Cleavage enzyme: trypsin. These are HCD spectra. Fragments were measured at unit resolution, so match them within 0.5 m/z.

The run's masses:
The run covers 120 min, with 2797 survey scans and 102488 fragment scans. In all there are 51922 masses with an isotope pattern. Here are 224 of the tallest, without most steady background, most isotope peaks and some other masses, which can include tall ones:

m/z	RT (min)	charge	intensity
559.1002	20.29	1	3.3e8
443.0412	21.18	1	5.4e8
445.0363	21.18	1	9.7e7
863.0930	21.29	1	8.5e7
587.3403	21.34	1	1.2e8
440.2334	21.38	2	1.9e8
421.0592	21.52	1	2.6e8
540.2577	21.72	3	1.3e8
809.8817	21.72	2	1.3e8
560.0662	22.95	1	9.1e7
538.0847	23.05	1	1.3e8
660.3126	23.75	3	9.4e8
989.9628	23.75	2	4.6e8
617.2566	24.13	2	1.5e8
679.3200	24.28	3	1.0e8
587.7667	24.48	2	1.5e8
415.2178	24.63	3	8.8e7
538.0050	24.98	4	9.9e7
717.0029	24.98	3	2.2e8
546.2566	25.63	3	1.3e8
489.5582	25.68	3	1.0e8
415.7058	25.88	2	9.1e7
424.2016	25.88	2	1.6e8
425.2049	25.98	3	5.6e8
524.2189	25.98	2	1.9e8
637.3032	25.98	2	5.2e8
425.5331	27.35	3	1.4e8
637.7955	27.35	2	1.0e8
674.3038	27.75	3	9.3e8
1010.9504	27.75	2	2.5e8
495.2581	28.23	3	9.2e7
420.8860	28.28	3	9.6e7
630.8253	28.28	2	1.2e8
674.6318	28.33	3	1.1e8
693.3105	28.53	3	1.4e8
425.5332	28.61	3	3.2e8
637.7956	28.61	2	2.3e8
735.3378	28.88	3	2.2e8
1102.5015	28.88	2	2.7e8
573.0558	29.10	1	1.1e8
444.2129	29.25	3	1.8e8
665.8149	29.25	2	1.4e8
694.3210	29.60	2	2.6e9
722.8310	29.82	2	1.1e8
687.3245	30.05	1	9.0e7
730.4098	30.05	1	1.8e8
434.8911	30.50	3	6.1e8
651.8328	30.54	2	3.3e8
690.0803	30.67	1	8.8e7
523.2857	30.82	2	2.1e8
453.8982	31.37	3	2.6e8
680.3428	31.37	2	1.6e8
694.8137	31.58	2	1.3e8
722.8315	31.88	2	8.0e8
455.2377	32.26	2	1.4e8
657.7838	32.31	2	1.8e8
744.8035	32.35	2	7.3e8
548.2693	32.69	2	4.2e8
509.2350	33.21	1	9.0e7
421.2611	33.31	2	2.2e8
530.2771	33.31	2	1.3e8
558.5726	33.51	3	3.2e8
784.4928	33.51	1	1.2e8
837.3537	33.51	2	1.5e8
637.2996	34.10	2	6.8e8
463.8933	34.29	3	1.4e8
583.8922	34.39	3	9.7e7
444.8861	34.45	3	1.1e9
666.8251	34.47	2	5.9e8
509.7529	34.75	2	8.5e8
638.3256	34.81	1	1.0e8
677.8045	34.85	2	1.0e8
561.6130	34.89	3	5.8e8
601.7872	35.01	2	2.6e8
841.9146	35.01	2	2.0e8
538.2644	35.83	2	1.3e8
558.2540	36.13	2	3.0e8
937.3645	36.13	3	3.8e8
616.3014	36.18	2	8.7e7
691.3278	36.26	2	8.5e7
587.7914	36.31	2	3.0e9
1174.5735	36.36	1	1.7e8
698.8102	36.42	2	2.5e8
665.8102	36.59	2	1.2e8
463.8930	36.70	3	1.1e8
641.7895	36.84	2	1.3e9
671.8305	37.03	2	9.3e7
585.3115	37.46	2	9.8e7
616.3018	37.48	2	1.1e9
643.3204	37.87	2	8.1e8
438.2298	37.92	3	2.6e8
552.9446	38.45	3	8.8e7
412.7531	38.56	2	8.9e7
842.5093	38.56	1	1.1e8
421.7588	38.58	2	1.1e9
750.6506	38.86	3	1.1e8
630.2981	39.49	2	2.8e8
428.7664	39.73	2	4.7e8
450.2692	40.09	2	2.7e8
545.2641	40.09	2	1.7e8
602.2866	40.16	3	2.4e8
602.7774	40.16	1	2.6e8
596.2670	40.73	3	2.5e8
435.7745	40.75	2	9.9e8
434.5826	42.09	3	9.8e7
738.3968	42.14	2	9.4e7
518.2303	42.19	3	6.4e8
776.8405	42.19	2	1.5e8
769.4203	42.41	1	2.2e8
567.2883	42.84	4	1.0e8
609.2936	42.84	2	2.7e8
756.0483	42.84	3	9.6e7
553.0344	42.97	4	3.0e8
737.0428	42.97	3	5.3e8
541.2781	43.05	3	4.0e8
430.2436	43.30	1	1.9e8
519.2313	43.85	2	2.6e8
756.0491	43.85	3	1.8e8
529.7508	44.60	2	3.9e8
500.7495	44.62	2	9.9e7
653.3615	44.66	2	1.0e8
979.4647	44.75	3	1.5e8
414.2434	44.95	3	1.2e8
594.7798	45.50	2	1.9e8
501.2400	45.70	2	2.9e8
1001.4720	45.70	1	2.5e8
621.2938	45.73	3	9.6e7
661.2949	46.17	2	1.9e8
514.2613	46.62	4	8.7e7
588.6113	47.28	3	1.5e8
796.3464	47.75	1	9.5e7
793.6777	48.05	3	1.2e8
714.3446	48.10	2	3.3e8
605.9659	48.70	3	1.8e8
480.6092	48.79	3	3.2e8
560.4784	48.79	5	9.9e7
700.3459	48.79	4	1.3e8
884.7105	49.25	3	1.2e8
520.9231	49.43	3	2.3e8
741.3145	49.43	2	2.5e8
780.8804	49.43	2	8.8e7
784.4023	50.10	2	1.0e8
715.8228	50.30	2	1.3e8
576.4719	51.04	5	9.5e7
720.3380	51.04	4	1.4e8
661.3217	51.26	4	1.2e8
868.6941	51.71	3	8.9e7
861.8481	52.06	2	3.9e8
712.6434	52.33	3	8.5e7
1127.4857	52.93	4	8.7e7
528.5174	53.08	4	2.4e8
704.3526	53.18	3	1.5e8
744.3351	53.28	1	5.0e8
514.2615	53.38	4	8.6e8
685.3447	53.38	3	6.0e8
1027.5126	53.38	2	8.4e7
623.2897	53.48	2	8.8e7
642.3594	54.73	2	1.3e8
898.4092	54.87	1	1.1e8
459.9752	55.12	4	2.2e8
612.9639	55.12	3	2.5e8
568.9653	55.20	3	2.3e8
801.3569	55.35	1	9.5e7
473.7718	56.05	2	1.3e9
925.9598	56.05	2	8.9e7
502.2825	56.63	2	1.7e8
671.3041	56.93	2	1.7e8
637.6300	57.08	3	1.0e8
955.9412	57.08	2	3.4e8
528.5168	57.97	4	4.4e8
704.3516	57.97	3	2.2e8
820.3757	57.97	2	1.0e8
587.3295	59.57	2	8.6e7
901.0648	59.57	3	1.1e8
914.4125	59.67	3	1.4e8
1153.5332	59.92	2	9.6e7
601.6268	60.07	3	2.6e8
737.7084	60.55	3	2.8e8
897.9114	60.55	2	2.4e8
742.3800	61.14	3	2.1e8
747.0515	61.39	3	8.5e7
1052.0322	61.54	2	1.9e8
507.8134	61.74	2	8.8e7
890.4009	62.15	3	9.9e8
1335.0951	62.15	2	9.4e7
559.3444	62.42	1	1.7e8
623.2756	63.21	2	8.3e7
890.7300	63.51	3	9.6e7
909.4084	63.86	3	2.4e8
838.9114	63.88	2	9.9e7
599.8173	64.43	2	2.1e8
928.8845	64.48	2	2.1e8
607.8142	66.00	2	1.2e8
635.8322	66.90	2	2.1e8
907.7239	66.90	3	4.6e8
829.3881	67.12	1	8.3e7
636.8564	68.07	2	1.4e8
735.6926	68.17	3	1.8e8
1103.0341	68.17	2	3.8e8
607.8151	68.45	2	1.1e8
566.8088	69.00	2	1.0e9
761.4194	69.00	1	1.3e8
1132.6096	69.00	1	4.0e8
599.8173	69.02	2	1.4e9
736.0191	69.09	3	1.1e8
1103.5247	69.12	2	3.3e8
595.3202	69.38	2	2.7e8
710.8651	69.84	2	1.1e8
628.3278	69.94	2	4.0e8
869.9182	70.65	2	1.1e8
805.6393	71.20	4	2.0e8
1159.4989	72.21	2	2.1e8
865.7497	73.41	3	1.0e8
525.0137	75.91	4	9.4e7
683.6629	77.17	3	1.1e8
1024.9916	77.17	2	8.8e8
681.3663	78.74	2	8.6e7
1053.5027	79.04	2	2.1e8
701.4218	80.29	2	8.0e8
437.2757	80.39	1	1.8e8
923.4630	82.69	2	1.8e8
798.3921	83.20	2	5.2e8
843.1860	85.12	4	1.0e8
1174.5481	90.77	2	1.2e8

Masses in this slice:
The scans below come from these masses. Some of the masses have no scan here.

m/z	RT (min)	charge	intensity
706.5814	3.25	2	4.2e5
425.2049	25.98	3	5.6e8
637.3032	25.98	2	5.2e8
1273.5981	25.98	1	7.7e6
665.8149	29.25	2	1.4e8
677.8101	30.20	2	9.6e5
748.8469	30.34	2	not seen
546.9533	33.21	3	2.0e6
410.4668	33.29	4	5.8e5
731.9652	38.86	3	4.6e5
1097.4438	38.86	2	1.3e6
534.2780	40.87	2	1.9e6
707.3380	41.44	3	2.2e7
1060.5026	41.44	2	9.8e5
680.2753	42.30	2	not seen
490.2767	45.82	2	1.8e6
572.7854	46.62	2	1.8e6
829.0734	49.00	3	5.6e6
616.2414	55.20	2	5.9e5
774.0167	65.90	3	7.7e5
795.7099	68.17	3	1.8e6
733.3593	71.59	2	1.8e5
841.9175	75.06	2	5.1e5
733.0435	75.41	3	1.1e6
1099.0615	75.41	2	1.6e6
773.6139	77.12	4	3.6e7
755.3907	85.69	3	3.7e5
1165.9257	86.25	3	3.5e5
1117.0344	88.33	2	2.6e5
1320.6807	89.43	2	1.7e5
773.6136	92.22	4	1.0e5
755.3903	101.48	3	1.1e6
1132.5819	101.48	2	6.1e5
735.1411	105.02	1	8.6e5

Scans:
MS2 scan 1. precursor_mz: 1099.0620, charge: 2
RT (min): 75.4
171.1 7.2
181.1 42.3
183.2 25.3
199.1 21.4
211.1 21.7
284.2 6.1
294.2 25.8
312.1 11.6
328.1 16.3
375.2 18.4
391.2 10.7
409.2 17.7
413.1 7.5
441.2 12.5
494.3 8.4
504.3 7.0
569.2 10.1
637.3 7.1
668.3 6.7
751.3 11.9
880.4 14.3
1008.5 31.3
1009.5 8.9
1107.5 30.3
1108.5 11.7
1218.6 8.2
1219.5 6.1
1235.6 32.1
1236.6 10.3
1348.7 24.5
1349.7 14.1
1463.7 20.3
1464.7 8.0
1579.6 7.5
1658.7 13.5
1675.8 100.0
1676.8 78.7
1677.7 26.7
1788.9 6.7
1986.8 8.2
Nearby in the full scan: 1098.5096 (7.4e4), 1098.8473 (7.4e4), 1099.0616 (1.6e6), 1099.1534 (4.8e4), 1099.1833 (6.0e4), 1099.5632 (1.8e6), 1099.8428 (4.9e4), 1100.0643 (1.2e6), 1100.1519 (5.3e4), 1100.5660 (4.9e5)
Match: PLPTLPDDIQVQENFDLSR
Reliability: 98%
Peaks accounted for: 183.2 = a2, 211.1 = b2, 375.2 = y3, 391.2 = b4-H2O, 409.2 = b4, 494.3 = a5, 504.3 = b5-H2O, 637.3 = y5, 751.3 = y6, 880.4 = y7, 1008.5 = y8, 1009.5 = y8 13C, 1107.5 = y9, 1108.5 = y9 13C, 1218.6 = y10-NH3, 1219.5 = y10-NH3 13C, 1235.6 = y10, 1236.6 = y10 13C, 1348.7 = y11, 1349.7 = y11 13C, 1463.7 = y12, 1464.7 = y12 13C, 1658.7 = y14-NH3, 1675.8 = y14, 1676.8 = y14 13C, 1788.9 = y15, 1986.8 = y17

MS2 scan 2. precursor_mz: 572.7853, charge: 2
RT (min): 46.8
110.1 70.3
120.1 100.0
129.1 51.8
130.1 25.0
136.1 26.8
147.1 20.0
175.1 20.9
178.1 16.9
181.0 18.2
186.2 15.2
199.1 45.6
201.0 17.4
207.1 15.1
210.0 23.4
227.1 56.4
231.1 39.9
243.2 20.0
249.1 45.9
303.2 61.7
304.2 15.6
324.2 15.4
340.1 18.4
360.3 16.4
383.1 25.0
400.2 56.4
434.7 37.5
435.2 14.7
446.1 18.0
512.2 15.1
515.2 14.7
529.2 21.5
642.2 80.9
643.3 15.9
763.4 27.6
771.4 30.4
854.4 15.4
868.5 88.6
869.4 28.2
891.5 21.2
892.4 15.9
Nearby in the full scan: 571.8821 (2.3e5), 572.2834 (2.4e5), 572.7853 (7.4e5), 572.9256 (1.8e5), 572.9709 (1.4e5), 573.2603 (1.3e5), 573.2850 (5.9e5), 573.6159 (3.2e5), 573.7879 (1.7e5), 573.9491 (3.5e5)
Match: EFPELEPQR
Reliability: 99%
Peaks accounted for: 120.1 = imm. F, 175.1 = y1, 249.1 = a2, 303.2 = y2, 383.1 = y3-NH3, 400.2 = y3, 434.7 = y7++, 529.2 = y4, 642.2 = y5, 643.3 = y5 13C, 771.4 = y6, 868.5 = y7, 869.4 = y7 13C

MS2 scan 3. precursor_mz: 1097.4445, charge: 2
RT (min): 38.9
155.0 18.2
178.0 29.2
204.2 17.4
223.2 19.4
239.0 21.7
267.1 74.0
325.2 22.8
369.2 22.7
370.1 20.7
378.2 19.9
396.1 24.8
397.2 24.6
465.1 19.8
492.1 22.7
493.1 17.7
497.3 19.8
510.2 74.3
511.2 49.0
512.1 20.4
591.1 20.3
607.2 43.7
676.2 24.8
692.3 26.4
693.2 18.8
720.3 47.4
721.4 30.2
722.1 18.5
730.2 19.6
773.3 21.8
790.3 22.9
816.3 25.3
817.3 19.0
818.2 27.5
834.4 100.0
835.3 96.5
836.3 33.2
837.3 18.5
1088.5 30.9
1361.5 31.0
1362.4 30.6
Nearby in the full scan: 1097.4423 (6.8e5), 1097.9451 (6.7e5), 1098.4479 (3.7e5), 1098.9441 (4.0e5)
Match: HEENPINPGVDQC[Carbamidomethyl]C[Carbamidomethyl]TSSYS
Reliability: 90%
Peaks accounted for: 239.0 = a2, 267.1 = b2, 378.2 = b3-H2O, 396.1 = b3, 492.1 = b4-H2O, 510.2 = b4, 607.2 = b5, 692.3 = a6, 720.3 = b6, 816.3 = b7-H2O, 834.4 = b7, 1088.5 = precursor-H2O++

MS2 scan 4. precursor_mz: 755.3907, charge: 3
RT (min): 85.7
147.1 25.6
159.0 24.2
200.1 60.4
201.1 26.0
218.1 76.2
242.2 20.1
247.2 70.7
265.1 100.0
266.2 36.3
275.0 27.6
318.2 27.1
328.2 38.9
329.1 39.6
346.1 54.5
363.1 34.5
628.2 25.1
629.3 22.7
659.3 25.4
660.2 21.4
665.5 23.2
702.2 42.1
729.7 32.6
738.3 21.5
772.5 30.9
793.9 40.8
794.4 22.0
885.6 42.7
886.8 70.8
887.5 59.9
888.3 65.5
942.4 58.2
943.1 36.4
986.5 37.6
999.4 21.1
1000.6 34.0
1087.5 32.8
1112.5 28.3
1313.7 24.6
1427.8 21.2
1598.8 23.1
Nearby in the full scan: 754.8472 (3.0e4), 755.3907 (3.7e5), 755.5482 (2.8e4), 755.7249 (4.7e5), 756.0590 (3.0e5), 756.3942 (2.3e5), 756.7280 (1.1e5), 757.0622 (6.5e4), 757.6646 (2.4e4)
Match: EYAQWEEATRN[Deamidated]LLSLLQAK
Reliability: 95%
Peaks accounted for: 147.1 = y1, 159.0 = imm. W, 200.1 = y2-H2O, 218.1 = y2, 265.1 = a2, 275.0 = b2-H2O, 328.2 = y3-H2O, 329.1 = y3-NH3, 346.1 = y3, 659.3 = y6, 729.7 = y13++, 738.3 = b12-NH3++ or b12-H2O++, 772.5 = y7, 793.9 = y14++, 885.6 = y8, 886.8 = y15++, 986.5 = y17++, 1000.6 = y9

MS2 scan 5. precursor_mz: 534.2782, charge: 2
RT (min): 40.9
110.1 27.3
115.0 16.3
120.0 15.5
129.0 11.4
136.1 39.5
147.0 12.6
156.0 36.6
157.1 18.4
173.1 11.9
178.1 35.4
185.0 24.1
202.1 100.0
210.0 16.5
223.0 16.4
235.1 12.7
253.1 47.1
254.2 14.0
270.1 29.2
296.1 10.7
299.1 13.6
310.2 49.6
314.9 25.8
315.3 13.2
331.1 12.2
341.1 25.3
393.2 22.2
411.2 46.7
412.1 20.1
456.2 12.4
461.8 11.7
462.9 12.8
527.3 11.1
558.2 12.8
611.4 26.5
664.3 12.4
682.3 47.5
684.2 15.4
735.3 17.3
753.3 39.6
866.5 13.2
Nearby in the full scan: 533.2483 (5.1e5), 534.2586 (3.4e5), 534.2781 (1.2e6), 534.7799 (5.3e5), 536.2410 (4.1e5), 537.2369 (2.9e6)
Match: SNLAASLTGPH
Reliability: 99%
Peaks accounted for: 110.1 = imm. H, 156.0 = y1, 185.0 = b2-NH3, 202.1 = b2, 235.1 = y2-H2O, 253.1 = y2, 310.2 = y3, 314.9 = b3, 393.2 = y4-H2O, 411.2 = y4, 527.3 = b6-NH3, 611.4 = y6, 664.3 = y7-H2O, 682.3 = y7, 735.3 = y8-H2O, 753.3 = y8, 866.5 = y9

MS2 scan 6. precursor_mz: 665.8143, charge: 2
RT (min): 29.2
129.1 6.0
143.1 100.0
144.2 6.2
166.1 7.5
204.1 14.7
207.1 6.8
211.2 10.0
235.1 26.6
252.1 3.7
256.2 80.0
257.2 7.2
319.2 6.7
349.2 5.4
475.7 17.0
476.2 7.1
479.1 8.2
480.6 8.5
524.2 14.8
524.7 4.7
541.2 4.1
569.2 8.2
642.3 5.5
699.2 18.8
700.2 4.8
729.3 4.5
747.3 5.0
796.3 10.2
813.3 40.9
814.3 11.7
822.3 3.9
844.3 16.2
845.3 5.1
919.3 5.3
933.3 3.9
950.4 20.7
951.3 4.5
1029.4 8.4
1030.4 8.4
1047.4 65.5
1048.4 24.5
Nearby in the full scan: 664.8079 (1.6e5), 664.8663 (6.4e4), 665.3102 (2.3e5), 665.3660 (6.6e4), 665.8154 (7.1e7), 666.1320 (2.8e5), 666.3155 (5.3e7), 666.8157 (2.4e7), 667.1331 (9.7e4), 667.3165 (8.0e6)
Match: [Carbamidomethyl]-LIPHNGYC[Carbamidomethyl]DGK
Reliability: 70%
Peaks accounted for: 129.1 = y1-H2O, 143.1 = a1, 204.1 = y2, 256.2 = a2, 319.2 = y3, 475.7 = y8++, 479.1 = y4, 524.2 = y9++, 642.3 = y5, 699.2 = y6, 700.2 = y6 13C, 796.3 = y7-NH3, 813.3 = y7, 814.3 = y7 13C, 933.3 = y8-NH3, 950.4 = y8, 951.3 = y8 13C, 1029.4 = y9-H2O, 1047.4 = y9, 1048.4 = y9 13C

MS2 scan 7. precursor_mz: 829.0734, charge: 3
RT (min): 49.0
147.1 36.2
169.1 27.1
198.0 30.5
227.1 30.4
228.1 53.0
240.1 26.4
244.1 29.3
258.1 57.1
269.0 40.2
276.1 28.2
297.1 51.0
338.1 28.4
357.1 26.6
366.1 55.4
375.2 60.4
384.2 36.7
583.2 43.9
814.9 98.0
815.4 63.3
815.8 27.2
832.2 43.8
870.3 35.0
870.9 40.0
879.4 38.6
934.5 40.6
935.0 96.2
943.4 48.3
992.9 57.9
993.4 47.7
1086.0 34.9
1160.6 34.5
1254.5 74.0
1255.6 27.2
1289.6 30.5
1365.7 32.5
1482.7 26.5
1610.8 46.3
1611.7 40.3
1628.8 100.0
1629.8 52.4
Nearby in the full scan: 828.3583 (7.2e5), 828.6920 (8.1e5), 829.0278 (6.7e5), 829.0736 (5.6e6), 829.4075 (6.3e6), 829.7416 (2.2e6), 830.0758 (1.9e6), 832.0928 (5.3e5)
Match: EGGASVVQEPELEGSRQELDVEK
Reliability: 99%
Peaks accounted for: 147.1 = y1, 169.1 = b2-H2O, 244.1 = b3, 276.1 = y2, 297.1 = b4-H2O, 357.1 = y3-H2O, 375.2 = y3, 384.2 = b5-H2O, 814.9 = y14++, 879.4 = y15++, 943.4 = y16++, 992.9 = y17++, 1086.0 = y19++, 1160.6 = y10, 1289.6 = y11, 1628.8 = y14, 1629.8 = y14 13C

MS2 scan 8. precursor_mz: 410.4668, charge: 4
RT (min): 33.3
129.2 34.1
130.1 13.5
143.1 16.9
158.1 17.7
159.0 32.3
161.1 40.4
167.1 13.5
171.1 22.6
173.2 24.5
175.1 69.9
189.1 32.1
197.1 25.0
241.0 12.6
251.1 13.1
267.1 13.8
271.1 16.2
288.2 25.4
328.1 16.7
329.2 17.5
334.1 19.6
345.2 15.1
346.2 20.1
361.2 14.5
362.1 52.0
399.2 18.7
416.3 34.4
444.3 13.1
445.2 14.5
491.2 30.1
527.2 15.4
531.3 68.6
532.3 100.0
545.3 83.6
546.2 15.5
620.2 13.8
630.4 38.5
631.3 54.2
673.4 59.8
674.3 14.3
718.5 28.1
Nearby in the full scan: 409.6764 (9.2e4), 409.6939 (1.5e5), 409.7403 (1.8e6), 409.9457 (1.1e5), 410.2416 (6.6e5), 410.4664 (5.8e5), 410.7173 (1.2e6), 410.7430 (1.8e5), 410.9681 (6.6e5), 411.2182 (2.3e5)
Match: QLHEEESLKEQLR
Reliability: 99%
Peaks accounted for: 158.1 = y1-NH3, 175.1 = y1, 288.2 = y2, 361.2 = b3-H2O, 362.1 = b3-NH3, 399.2 = y3-NH3, 416.3 = y3, 491.2 = b4-NH3, 545.3 = y4, 546.2 = y4 13C, 620.2 = b5-NH3, 631.3 = y10++, 673.4 = y5, 674.3 = y5 13C

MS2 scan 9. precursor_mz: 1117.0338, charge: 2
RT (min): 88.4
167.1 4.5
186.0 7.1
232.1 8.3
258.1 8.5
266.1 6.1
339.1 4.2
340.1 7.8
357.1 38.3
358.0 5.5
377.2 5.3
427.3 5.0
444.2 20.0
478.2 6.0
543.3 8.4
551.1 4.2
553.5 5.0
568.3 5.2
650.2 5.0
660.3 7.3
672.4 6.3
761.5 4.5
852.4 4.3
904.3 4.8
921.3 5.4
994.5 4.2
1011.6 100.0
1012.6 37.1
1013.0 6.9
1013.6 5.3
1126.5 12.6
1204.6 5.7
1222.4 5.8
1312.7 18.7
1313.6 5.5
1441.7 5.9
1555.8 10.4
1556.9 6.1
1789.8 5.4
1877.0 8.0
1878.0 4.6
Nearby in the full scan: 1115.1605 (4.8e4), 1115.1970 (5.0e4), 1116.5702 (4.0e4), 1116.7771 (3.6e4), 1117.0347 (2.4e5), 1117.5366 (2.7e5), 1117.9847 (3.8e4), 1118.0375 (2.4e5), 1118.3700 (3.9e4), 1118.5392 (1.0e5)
Match: C[Carbamidomethyl]PVSSFNEWDPLEEVIVGR
Reliability: 99%
Peaks accounted for: 232.1 = y2, 258.1 = b2, 339.1 = b3-H2O, 340.1 = b3-NH3, 357.1 = b3, 358.0 = b3 13C, 427.3 = y4-NH3, 444.2 = y4 or b4, 543.3 = y5, 650.2 = a6, 660.3 = b6-H2O, 672.4 = y6, 904.3 = b8-NH3, 921.3 = b8, 994.5 = y9-NH3, 1011.6 = y9, 1012.6 = y9 13C, 1126.5 = y10, 1222.4 = b10, 1312.7 = y11, 1313.6 = y11 13C, 1441.7 = y12, 1555.8 = y13, 1556.9 = y13 13C, 1877.0 = y16, 1878.0 = y16 13C

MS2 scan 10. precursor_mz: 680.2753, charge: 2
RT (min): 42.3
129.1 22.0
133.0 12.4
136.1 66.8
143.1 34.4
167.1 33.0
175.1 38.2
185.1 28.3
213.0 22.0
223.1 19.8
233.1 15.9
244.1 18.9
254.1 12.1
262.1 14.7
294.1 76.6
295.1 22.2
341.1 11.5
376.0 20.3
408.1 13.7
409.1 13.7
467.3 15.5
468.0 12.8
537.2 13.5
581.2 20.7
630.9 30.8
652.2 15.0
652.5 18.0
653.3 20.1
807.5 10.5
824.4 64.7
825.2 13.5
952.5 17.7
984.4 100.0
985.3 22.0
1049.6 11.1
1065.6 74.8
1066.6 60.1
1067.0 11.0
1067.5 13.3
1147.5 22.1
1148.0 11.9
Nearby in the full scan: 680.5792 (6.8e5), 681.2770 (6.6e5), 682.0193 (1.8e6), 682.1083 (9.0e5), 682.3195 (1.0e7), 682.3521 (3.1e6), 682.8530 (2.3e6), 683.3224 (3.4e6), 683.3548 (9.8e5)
Match: DPYC[Carbamidomethyl]GWYQDR
Reliability: 99%
Peaks accounted for: 136.1 = imm. Y, 175.1 = y1, 185.1 = a2, 213.0 = b2, 376.0 = b3, 581.2 = y4, 824.4 = y6, 825.2 = y6 13C, 984.4 = y7, 985.3 = y7 13C, 1147.5 = y8

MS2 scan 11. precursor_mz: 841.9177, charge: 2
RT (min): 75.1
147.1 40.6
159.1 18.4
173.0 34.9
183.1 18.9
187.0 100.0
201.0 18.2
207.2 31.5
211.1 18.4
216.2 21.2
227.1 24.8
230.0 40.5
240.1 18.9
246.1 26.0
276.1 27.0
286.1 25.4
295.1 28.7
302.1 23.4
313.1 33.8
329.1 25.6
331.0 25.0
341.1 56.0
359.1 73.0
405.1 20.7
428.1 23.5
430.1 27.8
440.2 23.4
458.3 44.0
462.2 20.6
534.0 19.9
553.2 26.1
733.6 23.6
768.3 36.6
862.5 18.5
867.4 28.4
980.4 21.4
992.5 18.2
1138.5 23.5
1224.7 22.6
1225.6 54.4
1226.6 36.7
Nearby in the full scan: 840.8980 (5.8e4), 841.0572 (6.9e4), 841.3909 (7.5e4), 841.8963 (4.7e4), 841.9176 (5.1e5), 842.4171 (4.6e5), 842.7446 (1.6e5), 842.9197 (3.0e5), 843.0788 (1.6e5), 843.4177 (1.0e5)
Match: GDGEVSFEEFQVLVK
Reliability: 99%
Peaks accounted for: 147.1 = y1, 173.0 = b2, 230.0 = b3, 246.1 = y2, 331.0 = a4, 341.1 = b4-H2O, 359.1 = b4, 430.1 = a5, 440.2 = b5-H2O or y4-H2O, 458.3 = y4, 733.6 = y6, 862.5 = y7, 1138.5 = y9, 1225.6 = y10, 1226.6 = y10 13C

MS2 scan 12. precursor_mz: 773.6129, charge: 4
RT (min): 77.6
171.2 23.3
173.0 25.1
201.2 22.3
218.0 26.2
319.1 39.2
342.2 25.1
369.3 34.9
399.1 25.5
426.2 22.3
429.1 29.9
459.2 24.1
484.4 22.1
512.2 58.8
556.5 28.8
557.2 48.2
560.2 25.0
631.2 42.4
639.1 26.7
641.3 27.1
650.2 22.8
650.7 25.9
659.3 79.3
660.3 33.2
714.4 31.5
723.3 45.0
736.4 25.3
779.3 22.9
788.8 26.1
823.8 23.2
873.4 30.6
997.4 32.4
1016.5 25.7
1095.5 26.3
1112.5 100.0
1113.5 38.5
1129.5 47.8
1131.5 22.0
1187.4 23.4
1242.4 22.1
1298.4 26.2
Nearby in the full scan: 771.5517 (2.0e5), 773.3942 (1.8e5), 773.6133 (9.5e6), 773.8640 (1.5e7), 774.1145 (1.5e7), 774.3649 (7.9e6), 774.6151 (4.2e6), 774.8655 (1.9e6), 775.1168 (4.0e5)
Match: DPEGLFLQDNIVAEFSVDENGH[Carbamidomethyl]MSATAK
Reliability: 10%
Not ruled out: DPEGLFLQDNIVAEFSVDENGHM[Carbamidomethyl]SATAK (prob. 10%); DPEGLFLQDNIVAE[Carbamidomethyl]FSVDENGHMSATAK (prob. 5%)
Fragments explained for the leading candidate: 201.2 = y2-NH3, 218.0 = y2, 319.1 = y3, 342.2 = b3, 399.1 = b4, 459.2 = y5-H2O, 512.2 = b5, 631.2 = a6, 641.3 = b6-H2O, 659.3 = b6, 660.3 = b6 13C, 997.4 = b9-H2O, 1129.5 = b10, 1242.4 = b22++ or b11, 1298.4 = y12-H2O

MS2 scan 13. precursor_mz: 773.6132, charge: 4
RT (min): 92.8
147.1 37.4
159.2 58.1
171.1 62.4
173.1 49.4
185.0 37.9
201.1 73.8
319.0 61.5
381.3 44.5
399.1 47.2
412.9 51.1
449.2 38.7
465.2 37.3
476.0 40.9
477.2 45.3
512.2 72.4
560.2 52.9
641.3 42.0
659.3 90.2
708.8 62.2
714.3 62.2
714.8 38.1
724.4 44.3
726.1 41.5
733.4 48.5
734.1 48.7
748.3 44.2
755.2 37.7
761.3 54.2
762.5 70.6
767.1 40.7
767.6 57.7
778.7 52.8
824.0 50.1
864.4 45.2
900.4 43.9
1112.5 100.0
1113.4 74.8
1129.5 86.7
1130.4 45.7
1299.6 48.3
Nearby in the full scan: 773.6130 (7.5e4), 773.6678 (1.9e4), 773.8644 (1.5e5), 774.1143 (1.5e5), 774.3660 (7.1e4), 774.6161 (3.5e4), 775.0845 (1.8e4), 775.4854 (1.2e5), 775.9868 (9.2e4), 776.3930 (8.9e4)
Match: no confident match

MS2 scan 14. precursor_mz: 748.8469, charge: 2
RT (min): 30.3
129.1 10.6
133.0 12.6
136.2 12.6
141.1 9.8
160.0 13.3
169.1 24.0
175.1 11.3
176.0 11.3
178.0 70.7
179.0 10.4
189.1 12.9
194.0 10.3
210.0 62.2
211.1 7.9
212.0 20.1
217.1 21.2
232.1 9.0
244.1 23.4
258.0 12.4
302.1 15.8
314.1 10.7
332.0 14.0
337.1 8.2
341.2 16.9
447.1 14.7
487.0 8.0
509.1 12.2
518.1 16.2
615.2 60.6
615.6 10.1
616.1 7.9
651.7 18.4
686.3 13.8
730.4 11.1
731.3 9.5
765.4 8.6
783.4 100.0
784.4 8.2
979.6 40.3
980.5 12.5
Match: DTDDAPVPAPAGDQK
Reliability: 99%
Peaks accounted for: 129.1 = y1-H2O, 189.1 = a2, 217.1 = b2, 314.1 = b3-H2O, 332.0 = b3, 447.1 = b4 or y4, 518.1 = b5 or y5, 615.2 = b6 or y6, 686.3 = y7, 765.4 = y8-H2O, 783.4 = y8, 784.4 = y8 13C, 979.6 = y10, 980.5 = y10 13C

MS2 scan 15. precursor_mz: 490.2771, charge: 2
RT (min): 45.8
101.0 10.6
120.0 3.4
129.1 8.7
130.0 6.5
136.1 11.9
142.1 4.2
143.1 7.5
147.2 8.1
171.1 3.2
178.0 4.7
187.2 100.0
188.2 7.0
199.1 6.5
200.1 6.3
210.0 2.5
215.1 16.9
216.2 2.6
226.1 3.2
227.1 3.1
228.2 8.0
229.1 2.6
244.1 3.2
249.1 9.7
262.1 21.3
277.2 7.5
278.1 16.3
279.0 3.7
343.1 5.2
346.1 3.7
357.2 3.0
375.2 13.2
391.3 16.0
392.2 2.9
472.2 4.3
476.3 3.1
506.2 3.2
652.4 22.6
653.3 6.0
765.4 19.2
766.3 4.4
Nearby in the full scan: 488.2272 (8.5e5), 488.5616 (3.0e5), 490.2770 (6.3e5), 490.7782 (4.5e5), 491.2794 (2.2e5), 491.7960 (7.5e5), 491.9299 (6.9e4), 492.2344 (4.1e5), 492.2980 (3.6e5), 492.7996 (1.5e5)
Match: VKN[Deamidated]YVIDK
Reliability: 95%
Peaks accounted for: 129.1 = y1-H2O, 136.1 = imm. Y, 147.2 = y1, 228.2 = b2, 244.1 = y2-H2O, 262.1 = y2, 343.1 = b3, 357.2 = y3-H2O, 375.2 = y3, 506.2 = b4

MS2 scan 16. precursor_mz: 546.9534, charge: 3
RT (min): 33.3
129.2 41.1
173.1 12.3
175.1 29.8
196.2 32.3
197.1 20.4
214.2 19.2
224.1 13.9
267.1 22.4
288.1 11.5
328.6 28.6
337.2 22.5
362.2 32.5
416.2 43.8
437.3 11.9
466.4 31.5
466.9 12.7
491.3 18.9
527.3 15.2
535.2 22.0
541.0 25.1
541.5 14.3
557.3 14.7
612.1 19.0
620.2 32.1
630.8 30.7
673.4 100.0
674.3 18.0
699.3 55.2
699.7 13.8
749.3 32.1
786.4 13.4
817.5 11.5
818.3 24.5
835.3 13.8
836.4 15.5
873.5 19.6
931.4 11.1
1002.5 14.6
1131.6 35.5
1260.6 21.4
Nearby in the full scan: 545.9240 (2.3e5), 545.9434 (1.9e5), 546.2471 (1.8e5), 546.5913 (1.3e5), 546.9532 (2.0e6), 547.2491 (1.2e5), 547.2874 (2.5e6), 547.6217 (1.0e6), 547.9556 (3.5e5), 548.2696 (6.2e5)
Same neutral mass as scan 8, at another charge and at about the same time. Shared peaks include that scan's y1, y2, y3 and y5.
Match: QLHEEESLKEQLR
Reliability: 99%
Peaks accounted for: 175.1 = y1, 214.2 = a2, 224.1 = b2-H2O, 288.1 = y2, 337.2 = y5++, 362.2 = b3-NH3, 416.2 = y3, 437.3 = y7++, 466.4 = y11+++, 527.3 = y4-H2O, 541.0 = precursor-H2O+++, 557.3 = y9-H2O++, 612.1 = b10++, 620.2 = b5-NH3, 630.8 = y10++, 673.4 = y5, 674.3 = y5 13C, 699.3 = y11++, 786.4 = y6, 835.3 = b7-H2O, 836.4 = b7-NH3, 873.5 = y7, 1002.5 = y8, 1131.6 = y9, 1260.6 = y10

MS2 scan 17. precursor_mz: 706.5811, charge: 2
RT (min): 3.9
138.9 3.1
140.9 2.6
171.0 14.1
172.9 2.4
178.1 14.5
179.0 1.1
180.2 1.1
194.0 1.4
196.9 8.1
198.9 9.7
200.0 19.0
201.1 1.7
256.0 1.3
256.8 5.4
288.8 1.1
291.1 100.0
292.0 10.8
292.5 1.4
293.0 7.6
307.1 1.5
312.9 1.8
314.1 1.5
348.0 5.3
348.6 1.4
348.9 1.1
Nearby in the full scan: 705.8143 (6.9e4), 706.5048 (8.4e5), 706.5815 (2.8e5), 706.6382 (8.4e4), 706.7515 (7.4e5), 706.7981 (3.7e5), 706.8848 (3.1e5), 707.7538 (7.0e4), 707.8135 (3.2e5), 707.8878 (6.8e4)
Match: none found

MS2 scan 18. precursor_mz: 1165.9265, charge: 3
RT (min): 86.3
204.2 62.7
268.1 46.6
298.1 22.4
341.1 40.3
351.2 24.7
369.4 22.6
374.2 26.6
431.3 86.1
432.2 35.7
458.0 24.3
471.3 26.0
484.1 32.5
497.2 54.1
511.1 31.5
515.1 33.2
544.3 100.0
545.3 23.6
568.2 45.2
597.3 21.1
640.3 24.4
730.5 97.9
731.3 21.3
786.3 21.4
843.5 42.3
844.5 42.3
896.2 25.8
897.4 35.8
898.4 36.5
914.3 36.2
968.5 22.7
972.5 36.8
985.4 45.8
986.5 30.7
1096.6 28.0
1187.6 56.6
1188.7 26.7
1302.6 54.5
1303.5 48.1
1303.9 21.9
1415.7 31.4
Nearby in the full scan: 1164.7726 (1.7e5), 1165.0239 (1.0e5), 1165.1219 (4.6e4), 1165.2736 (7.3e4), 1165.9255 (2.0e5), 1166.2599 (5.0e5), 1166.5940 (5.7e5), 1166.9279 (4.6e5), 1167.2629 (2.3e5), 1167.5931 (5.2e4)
Match: EGSLQVGNEAPVTGSSPLGATQLDTDGALWLGGLGK
Reliability: 90%
Peaks accounted for: 204.2 = y2, 374.2 = y4, 431.3 = y5, 458.0 = y9++ or b9++, 497.2 = b5-H2O, 515.1 = b5, 544.3 = y6, 545.3 = y6 13C, 597.3 = b6-NH3, 730.5 = y7, 731.3 = y7 13C, 843.5 = y8, 896.2 = b9-H2O, 897.4 = b9-NH3 or y9-NH3, 914.3 = b9 or y9, 968.5 = b10-NH3 or b21-H2O++, 985.4 = b10, 986.5 = b10 13C, 1187.6 = y12, 1188.7 = y12 13C, 1302.6 = y13, 1303.5 = y13 13C, 1415.7 = y14

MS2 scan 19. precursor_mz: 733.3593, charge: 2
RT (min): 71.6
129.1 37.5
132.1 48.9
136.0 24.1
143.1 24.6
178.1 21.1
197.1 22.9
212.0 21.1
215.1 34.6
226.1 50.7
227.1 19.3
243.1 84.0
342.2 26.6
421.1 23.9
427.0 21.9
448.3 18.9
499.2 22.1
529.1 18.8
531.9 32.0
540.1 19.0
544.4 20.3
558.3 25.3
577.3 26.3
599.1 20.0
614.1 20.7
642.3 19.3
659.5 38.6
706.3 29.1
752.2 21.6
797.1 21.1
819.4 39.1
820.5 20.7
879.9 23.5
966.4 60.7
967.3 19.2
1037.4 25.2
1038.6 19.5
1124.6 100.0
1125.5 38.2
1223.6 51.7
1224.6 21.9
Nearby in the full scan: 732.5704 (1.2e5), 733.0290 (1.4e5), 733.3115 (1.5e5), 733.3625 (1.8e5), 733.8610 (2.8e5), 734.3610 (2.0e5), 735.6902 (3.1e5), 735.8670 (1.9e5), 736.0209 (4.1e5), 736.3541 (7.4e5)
Match: NQVSAFLEEIC[Carbamidomethyl]R
Reliability: 99%
Peaks accounted for: 215.1 = a2, 226.1 = b2-NH3, 243.1 = b2, 342.2 = b3, 448.3 = y3, 577.3 = y4, 706.3 = y5, 819.4 = y6, 820.5 = y6 13C, 966.4 = y7, 967.3 = y7 13C, 1037.4 = y8, 1124.6 = y9, 1125.5 = y9 13C, 1223.6 = y10, 1224.6 = y10 13C

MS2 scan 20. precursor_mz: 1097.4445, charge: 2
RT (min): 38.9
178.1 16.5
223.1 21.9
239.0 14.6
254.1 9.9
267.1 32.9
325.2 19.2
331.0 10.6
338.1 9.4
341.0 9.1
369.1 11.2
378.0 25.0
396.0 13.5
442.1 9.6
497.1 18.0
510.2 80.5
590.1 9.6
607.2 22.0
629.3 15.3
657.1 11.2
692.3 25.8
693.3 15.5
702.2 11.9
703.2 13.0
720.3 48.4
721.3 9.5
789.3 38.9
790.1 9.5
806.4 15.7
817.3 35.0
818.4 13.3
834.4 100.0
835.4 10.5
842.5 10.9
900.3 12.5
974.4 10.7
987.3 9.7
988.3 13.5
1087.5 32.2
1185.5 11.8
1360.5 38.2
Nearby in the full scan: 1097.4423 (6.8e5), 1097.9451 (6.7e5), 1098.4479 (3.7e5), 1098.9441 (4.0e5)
Same precursor as scan 3 and at about the same time. Recurring here: scan 3's b2, b3, b4, b5, b6 and b7.
Match: HEENPINPGVDQC[Carbamidomethyl]C[Carbamidomethyl]TSSYS
Reliability: 90%
Peaks accounted for: 239.0 = a2, 267.1 = b2, 338.1 = y3-H2O, 378.0 = b3-H2O, 396.0 = b3, 510.2 = b4, 590.1 = b5-NH3, 607.2 = b5, 692.3 = a6, 702.2 = b6-H2O, 703.2 = b6-NH3, 720.3 = b6, 721.3 = b6 13C, 806.4 = a7, 817.3 = b7-NH3, 818.4 = b7-NH3 13C, 834.4 = b7, 835.4 = b7 13C, 974.4 = y8-H2O, 988.3 = b9, 1087.5 = b10, 1185.5 = b11-NH3, 1360.5 = y12

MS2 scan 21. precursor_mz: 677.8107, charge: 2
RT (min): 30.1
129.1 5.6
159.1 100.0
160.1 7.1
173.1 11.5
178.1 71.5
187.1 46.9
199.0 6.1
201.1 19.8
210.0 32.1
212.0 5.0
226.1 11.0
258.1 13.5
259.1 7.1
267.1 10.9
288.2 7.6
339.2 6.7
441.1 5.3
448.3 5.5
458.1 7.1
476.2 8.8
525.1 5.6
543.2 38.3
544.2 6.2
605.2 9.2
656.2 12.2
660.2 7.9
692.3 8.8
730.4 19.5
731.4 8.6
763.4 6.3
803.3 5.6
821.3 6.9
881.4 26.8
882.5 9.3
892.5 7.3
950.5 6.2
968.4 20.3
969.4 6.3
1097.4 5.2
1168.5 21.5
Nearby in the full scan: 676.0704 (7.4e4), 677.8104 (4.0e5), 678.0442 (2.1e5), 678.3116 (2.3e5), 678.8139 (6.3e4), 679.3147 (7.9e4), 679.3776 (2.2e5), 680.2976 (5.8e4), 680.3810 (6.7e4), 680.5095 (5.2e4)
Match: SVAESPQLHEEE
Reliability: 99%
Peaks accounted for: 159.1 = a2, 187.1 = b2, 258.1 = b3, 441.1 = y7++, 525.1 = y4-H2O, 543.2 = y4, 544.2 = y4 13C, 656.2 = y5, 881.4 = y7, 882.5 = y7 13C, 950.5 = y8-H2O, 968.4 = y8, 969.4 = y8 13C, 1097.4 = y9, 1168.5 = y10

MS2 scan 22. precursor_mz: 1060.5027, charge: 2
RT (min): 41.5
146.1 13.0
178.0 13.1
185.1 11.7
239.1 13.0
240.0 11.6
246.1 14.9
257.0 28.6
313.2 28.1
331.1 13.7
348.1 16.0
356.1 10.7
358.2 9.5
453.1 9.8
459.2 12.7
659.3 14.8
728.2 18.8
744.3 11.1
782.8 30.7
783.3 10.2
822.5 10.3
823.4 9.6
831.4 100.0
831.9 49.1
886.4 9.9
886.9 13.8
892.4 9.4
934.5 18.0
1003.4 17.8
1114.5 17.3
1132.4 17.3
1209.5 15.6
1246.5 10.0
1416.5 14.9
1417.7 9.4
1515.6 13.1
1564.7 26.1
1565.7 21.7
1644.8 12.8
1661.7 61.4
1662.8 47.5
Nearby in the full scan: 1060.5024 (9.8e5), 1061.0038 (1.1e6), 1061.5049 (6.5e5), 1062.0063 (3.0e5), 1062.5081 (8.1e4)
Match: TTQQPPEEC[Carbamidomethyl]DFKENGLVK
Reliability: 90%
Peaks accounted for: 185.1 = b2-H2O, 246.1 = y2, 313.2 = b3-H2O, 331.1 = b3, 459.2 = b4, 659.3 = y6, 782.8 = y13++, 822.5 = y14-H2O++, 831.4 = y14++, 886.4 = y15-H2O++, 934.5 = y8, 1209.5 = y10, 1564.7 = y13, 1565.7 = y13 13C, 1644.8 = y14-NH3, 1661.7 = y14, 1662.8 = y14 13C

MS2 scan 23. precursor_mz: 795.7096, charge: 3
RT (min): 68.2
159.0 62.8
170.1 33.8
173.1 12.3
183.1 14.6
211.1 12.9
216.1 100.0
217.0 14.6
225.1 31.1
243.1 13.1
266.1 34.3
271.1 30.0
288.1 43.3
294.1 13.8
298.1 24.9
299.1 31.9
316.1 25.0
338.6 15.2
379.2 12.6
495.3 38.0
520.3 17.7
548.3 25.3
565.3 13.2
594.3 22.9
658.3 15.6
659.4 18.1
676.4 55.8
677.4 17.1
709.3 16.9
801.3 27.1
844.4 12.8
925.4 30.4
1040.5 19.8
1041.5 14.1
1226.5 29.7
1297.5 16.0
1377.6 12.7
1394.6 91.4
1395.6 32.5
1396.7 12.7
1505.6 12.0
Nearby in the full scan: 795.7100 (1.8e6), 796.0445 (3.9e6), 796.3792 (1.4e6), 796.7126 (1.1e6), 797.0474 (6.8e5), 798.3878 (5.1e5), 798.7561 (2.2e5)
Match: WEPLSIHQPAWDSEDVSNFK
Reliability: 99%
Peaks accounted for: 159.0 = imm. W, 288.1 = a2, 294.1 = y2, 298.1 = b2-H2O, 316.1 = b2, 495.3 = y4, 594.3 = y5, 658.3 = y17+++, 709.3 = y6, 925.4 = y8, 1040.5 = y9, 1041.5 = y9 13C, 1226.5 = y10, 1297.5 = y11, 1394.6 = y12, 1395.6 = y12 13C, 1505.6 = y13-NH3

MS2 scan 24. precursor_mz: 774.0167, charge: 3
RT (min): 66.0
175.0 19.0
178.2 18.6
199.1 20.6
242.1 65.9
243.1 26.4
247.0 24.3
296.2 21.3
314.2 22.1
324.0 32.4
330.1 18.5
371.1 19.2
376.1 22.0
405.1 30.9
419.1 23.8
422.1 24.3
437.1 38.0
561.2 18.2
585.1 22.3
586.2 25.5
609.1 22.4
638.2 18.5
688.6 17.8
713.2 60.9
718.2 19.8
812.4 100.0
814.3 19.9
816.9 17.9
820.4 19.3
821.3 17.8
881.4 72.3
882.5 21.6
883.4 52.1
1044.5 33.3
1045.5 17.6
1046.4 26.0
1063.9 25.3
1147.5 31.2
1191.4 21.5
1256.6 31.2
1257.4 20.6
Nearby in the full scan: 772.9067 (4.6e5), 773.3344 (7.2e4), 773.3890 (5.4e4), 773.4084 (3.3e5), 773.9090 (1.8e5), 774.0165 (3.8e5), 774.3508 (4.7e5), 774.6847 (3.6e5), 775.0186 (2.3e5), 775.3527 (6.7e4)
Match: HWIIDTDYETYAVQYSC[Carbamidomethyl]R
Reliability: 99%
Peaks accounted for: 175.0 = y1, 296.2 = a2, 324.0 = b2, 405.1 = y3-NH3, 419.1 = b3-H2O, 422.1 = y3, 437.1 = b3, 585.1 = y4, 638.2 = b10++, 713.2 = y5, 812.4 = y6, 881.4 = b7, 882.5 = b7 13C, 883.4 = y7, 1044.5 = b8, 1045.5 = b8 13C, 1046.4 = y8, 1147.5 = y9, 1256.6 = b10-H2O, 1257.4 = b10-H2O 13C

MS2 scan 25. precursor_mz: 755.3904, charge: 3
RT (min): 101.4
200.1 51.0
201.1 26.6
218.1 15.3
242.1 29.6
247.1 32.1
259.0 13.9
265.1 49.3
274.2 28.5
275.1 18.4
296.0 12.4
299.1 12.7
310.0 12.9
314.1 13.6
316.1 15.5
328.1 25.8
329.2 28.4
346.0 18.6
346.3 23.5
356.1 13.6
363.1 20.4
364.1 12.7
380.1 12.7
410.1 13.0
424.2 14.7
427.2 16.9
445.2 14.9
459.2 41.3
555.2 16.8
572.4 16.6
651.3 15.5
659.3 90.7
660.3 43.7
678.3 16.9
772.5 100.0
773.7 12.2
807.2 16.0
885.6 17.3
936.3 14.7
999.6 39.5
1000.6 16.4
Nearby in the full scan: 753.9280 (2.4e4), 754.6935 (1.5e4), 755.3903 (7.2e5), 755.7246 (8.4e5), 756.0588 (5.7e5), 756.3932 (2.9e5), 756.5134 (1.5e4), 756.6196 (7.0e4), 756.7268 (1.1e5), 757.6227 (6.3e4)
The same precursor as scan 4, but 16 min later. Shared peaks include scan 4's y2, y3, y6, y7 and y8.
Match: EYAQWEEATRN[Deamidated]LLSLLQAK
Reliability: 90%
Peaks accounted for: 200.1 = y2-H2O, 218.1 = y2, 265.1 = a2, 328.1 = y3-H2O, 329.2 = y3-NH3, 346.3 = y3, 459.2 = y4, 572.4 = y5, 659.3 = y6, 660.3 = y6 13C, 678.3 = b5, 772.5 = y7, 773.7 = y7 13C, 807.2 = b6, 885.6 = y8, 936.3 = b7

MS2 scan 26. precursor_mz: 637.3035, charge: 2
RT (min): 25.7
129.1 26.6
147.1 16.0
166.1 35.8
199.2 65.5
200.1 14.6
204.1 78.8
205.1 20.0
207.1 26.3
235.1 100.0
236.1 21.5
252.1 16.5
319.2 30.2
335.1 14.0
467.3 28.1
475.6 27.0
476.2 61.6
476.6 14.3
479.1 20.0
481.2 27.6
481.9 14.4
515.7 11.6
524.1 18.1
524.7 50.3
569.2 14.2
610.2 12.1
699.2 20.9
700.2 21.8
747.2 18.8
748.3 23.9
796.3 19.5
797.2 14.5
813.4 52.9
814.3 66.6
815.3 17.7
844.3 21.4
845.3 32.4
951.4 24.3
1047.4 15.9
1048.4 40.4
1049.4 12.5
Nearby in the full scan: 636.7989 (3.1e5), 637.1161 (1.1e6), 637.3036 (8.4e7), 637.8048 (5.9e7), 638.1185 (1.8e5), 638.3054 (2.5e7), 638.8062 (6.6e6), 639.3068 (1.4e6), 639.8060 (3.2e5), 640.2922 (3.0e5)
Match: LIPHNGYC[Carbamidomethyl]DGK
Reliability: 99%
Peaks accounted for: 129.1 = y1-H2O, 147.1 = y1, 199.2 = a2, 204.1 = y2, 319.2 = y3, 476.2 = y8++, 479.1 = y4, 524.7 = y9++, 699.2 = y6, 796.3 = y7-NH3, 813.4 = y7, 1047.4 = y9

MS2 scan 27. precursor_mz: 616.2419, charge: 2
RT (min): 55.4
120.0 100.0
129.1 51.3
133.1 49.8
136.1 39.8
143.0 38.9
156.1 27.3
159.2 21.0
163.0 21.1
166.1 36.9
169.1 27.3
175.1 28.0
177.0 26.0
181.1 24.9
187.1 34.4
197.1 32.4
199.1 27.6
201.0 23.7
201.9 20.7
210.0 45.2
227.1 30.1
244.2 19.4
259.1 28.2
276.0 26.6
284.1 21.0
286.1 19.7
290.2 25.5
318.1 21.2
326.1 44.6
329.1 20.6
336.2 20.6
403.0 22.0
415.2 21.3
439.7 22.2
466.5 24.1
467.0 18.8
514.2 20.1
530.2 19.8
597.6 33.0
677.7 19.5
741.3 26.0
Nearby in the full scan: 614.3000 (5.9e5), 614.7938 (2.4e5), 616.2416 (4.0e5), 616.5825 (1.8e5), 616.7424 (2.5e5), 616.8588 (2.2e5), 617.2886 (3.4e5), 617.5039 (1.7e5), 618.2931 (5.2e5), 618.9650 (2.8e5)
Match: VPEGFTC[Carbamidomethyl]DC[Carbamidomethyl]F
Reliability: 65%
Peaks accounted for: 120.0 = imm. F, 166.1 = y1, 169.1 = a2, 197.1 = b2, 326.1 = y2 or b3, 530.2 = b5

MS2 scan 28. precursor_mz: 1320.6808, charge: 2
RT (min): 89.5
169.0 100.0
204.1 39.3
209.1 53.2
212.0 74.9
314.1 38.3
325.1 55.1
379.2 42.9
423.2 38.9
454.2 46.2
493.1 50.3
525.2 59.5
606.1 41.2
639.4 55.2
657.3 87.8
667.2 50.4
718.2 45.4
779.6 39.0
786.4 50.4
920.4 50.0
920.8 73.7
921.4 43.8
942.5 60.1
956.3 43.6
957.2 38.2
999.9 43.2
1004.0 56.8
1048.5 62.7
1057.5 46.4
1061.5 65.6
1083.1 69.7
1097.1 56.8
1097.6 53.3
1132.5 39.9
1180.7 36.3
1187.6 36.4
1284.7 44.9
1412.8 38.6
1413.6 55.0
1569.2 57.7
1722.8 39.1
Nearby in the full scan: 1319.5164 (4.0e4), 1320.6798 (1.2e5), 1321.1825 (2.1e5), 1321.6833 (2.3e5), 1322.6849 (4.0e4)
Match: APLPNLEALHQVEIELSEHALTTD
Reliability: 45%
Peaks accounted for: 169.0 = b2, 379.2 = b4, 493.1 = b5, 606.1 = b6, 657.3 = y6, 718.2 = b7-NH3, 786.4 = y7, 1412.8 = b13

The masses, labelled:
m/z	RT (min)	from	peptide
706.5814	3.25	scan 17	not assigned
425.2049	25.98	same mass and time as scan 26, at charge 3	LIPHNGYC[Carbamidomethyl]DGK
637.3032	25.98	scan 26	LIPHNGYC[Carbamidomethyl]DGK
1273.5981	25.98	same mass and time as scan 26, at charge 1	LIPHNGYC[Carbamidomethyl]DGK
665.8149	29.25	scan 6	[Carbamidomethyl]-LIPHNGYC[Carbamidomethyl]DGK (uncertain)
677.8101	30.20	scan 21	SVAESPQLHEEE
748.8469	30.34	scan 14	DTDDAPVPAPAGDQK
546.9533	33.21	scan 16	QLHEEESLKEQLR
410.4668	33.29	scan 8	QLHEEESLKEQLR
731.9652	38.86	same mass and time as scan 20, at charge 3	HEENPINPGVDQC[Carbamidomethyl]C[Carbamidomethyl]TSSYS
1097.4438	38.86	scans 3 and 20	HEENPINPGVDQC[Carbamidomethyl]C[Carbamidomethyl]TSSYS
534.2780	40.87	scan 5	SNLAASLTGPH
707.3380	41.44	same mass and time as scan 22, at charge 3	TTQQPPEEC[Carbamidomethyl]DFKENGLVK
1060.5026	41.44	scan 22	TTQQPPEEC[Carbamidomethyl]DFKENGLVK
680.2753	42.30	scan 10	DPYC[Carbamidomethyl]GWYQDR
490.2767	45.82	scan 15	VKN[Deamidated]YVIDK
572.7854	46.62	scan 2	EFPELEPQR
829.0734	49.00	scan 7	EGGASVVQEPELEGSRQELDVEK
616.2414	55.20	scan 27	VPEGFTC[Carbamidomethyl]DC[Carbamidomethyl]F (uncertain)
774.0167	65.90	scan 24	HWIIDTDYETYAVQYSC[Carbamidomethyl]R
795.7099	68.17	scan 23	WEPLSIHQPAWDSEDVSNFK
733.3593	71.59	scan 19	NQVSAFLEEIC[Carbamidomethyl]R
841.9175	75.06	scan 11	GDGEVSFEEFQVLVK
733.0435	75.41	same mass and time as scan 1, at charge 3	PLPTLPDDIQVQENFDLSR
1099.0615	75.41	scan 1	PLPTLPDDIQVQENFDLSR
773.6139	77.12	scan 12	DPEGLFLQDNIVAEFSVDENGH[Carbamidomethyl]MSATAK (only a guess)
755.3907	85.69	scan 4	EYAQWEEATRN[Deamidated]LLSLLQAK
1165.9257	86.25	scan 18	EGSLQVGNEAPVTGSSPLGATQLDTDGALWLGGLGK
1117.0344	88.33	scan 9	C[Carbamidomethyl]PVSSFNEWDPLEEVIVGR
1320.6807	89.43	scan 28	APLPNLEALHQVEIELSEHALTTD (only a guess)
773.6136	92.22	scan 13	not assigned
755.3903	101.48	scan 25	EYAQWEEATRN[Deamidated]LLSLLQAK
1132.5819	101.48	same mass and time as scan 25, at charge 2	EYAQWEEATRN[Deamidated]LLSLLQAK
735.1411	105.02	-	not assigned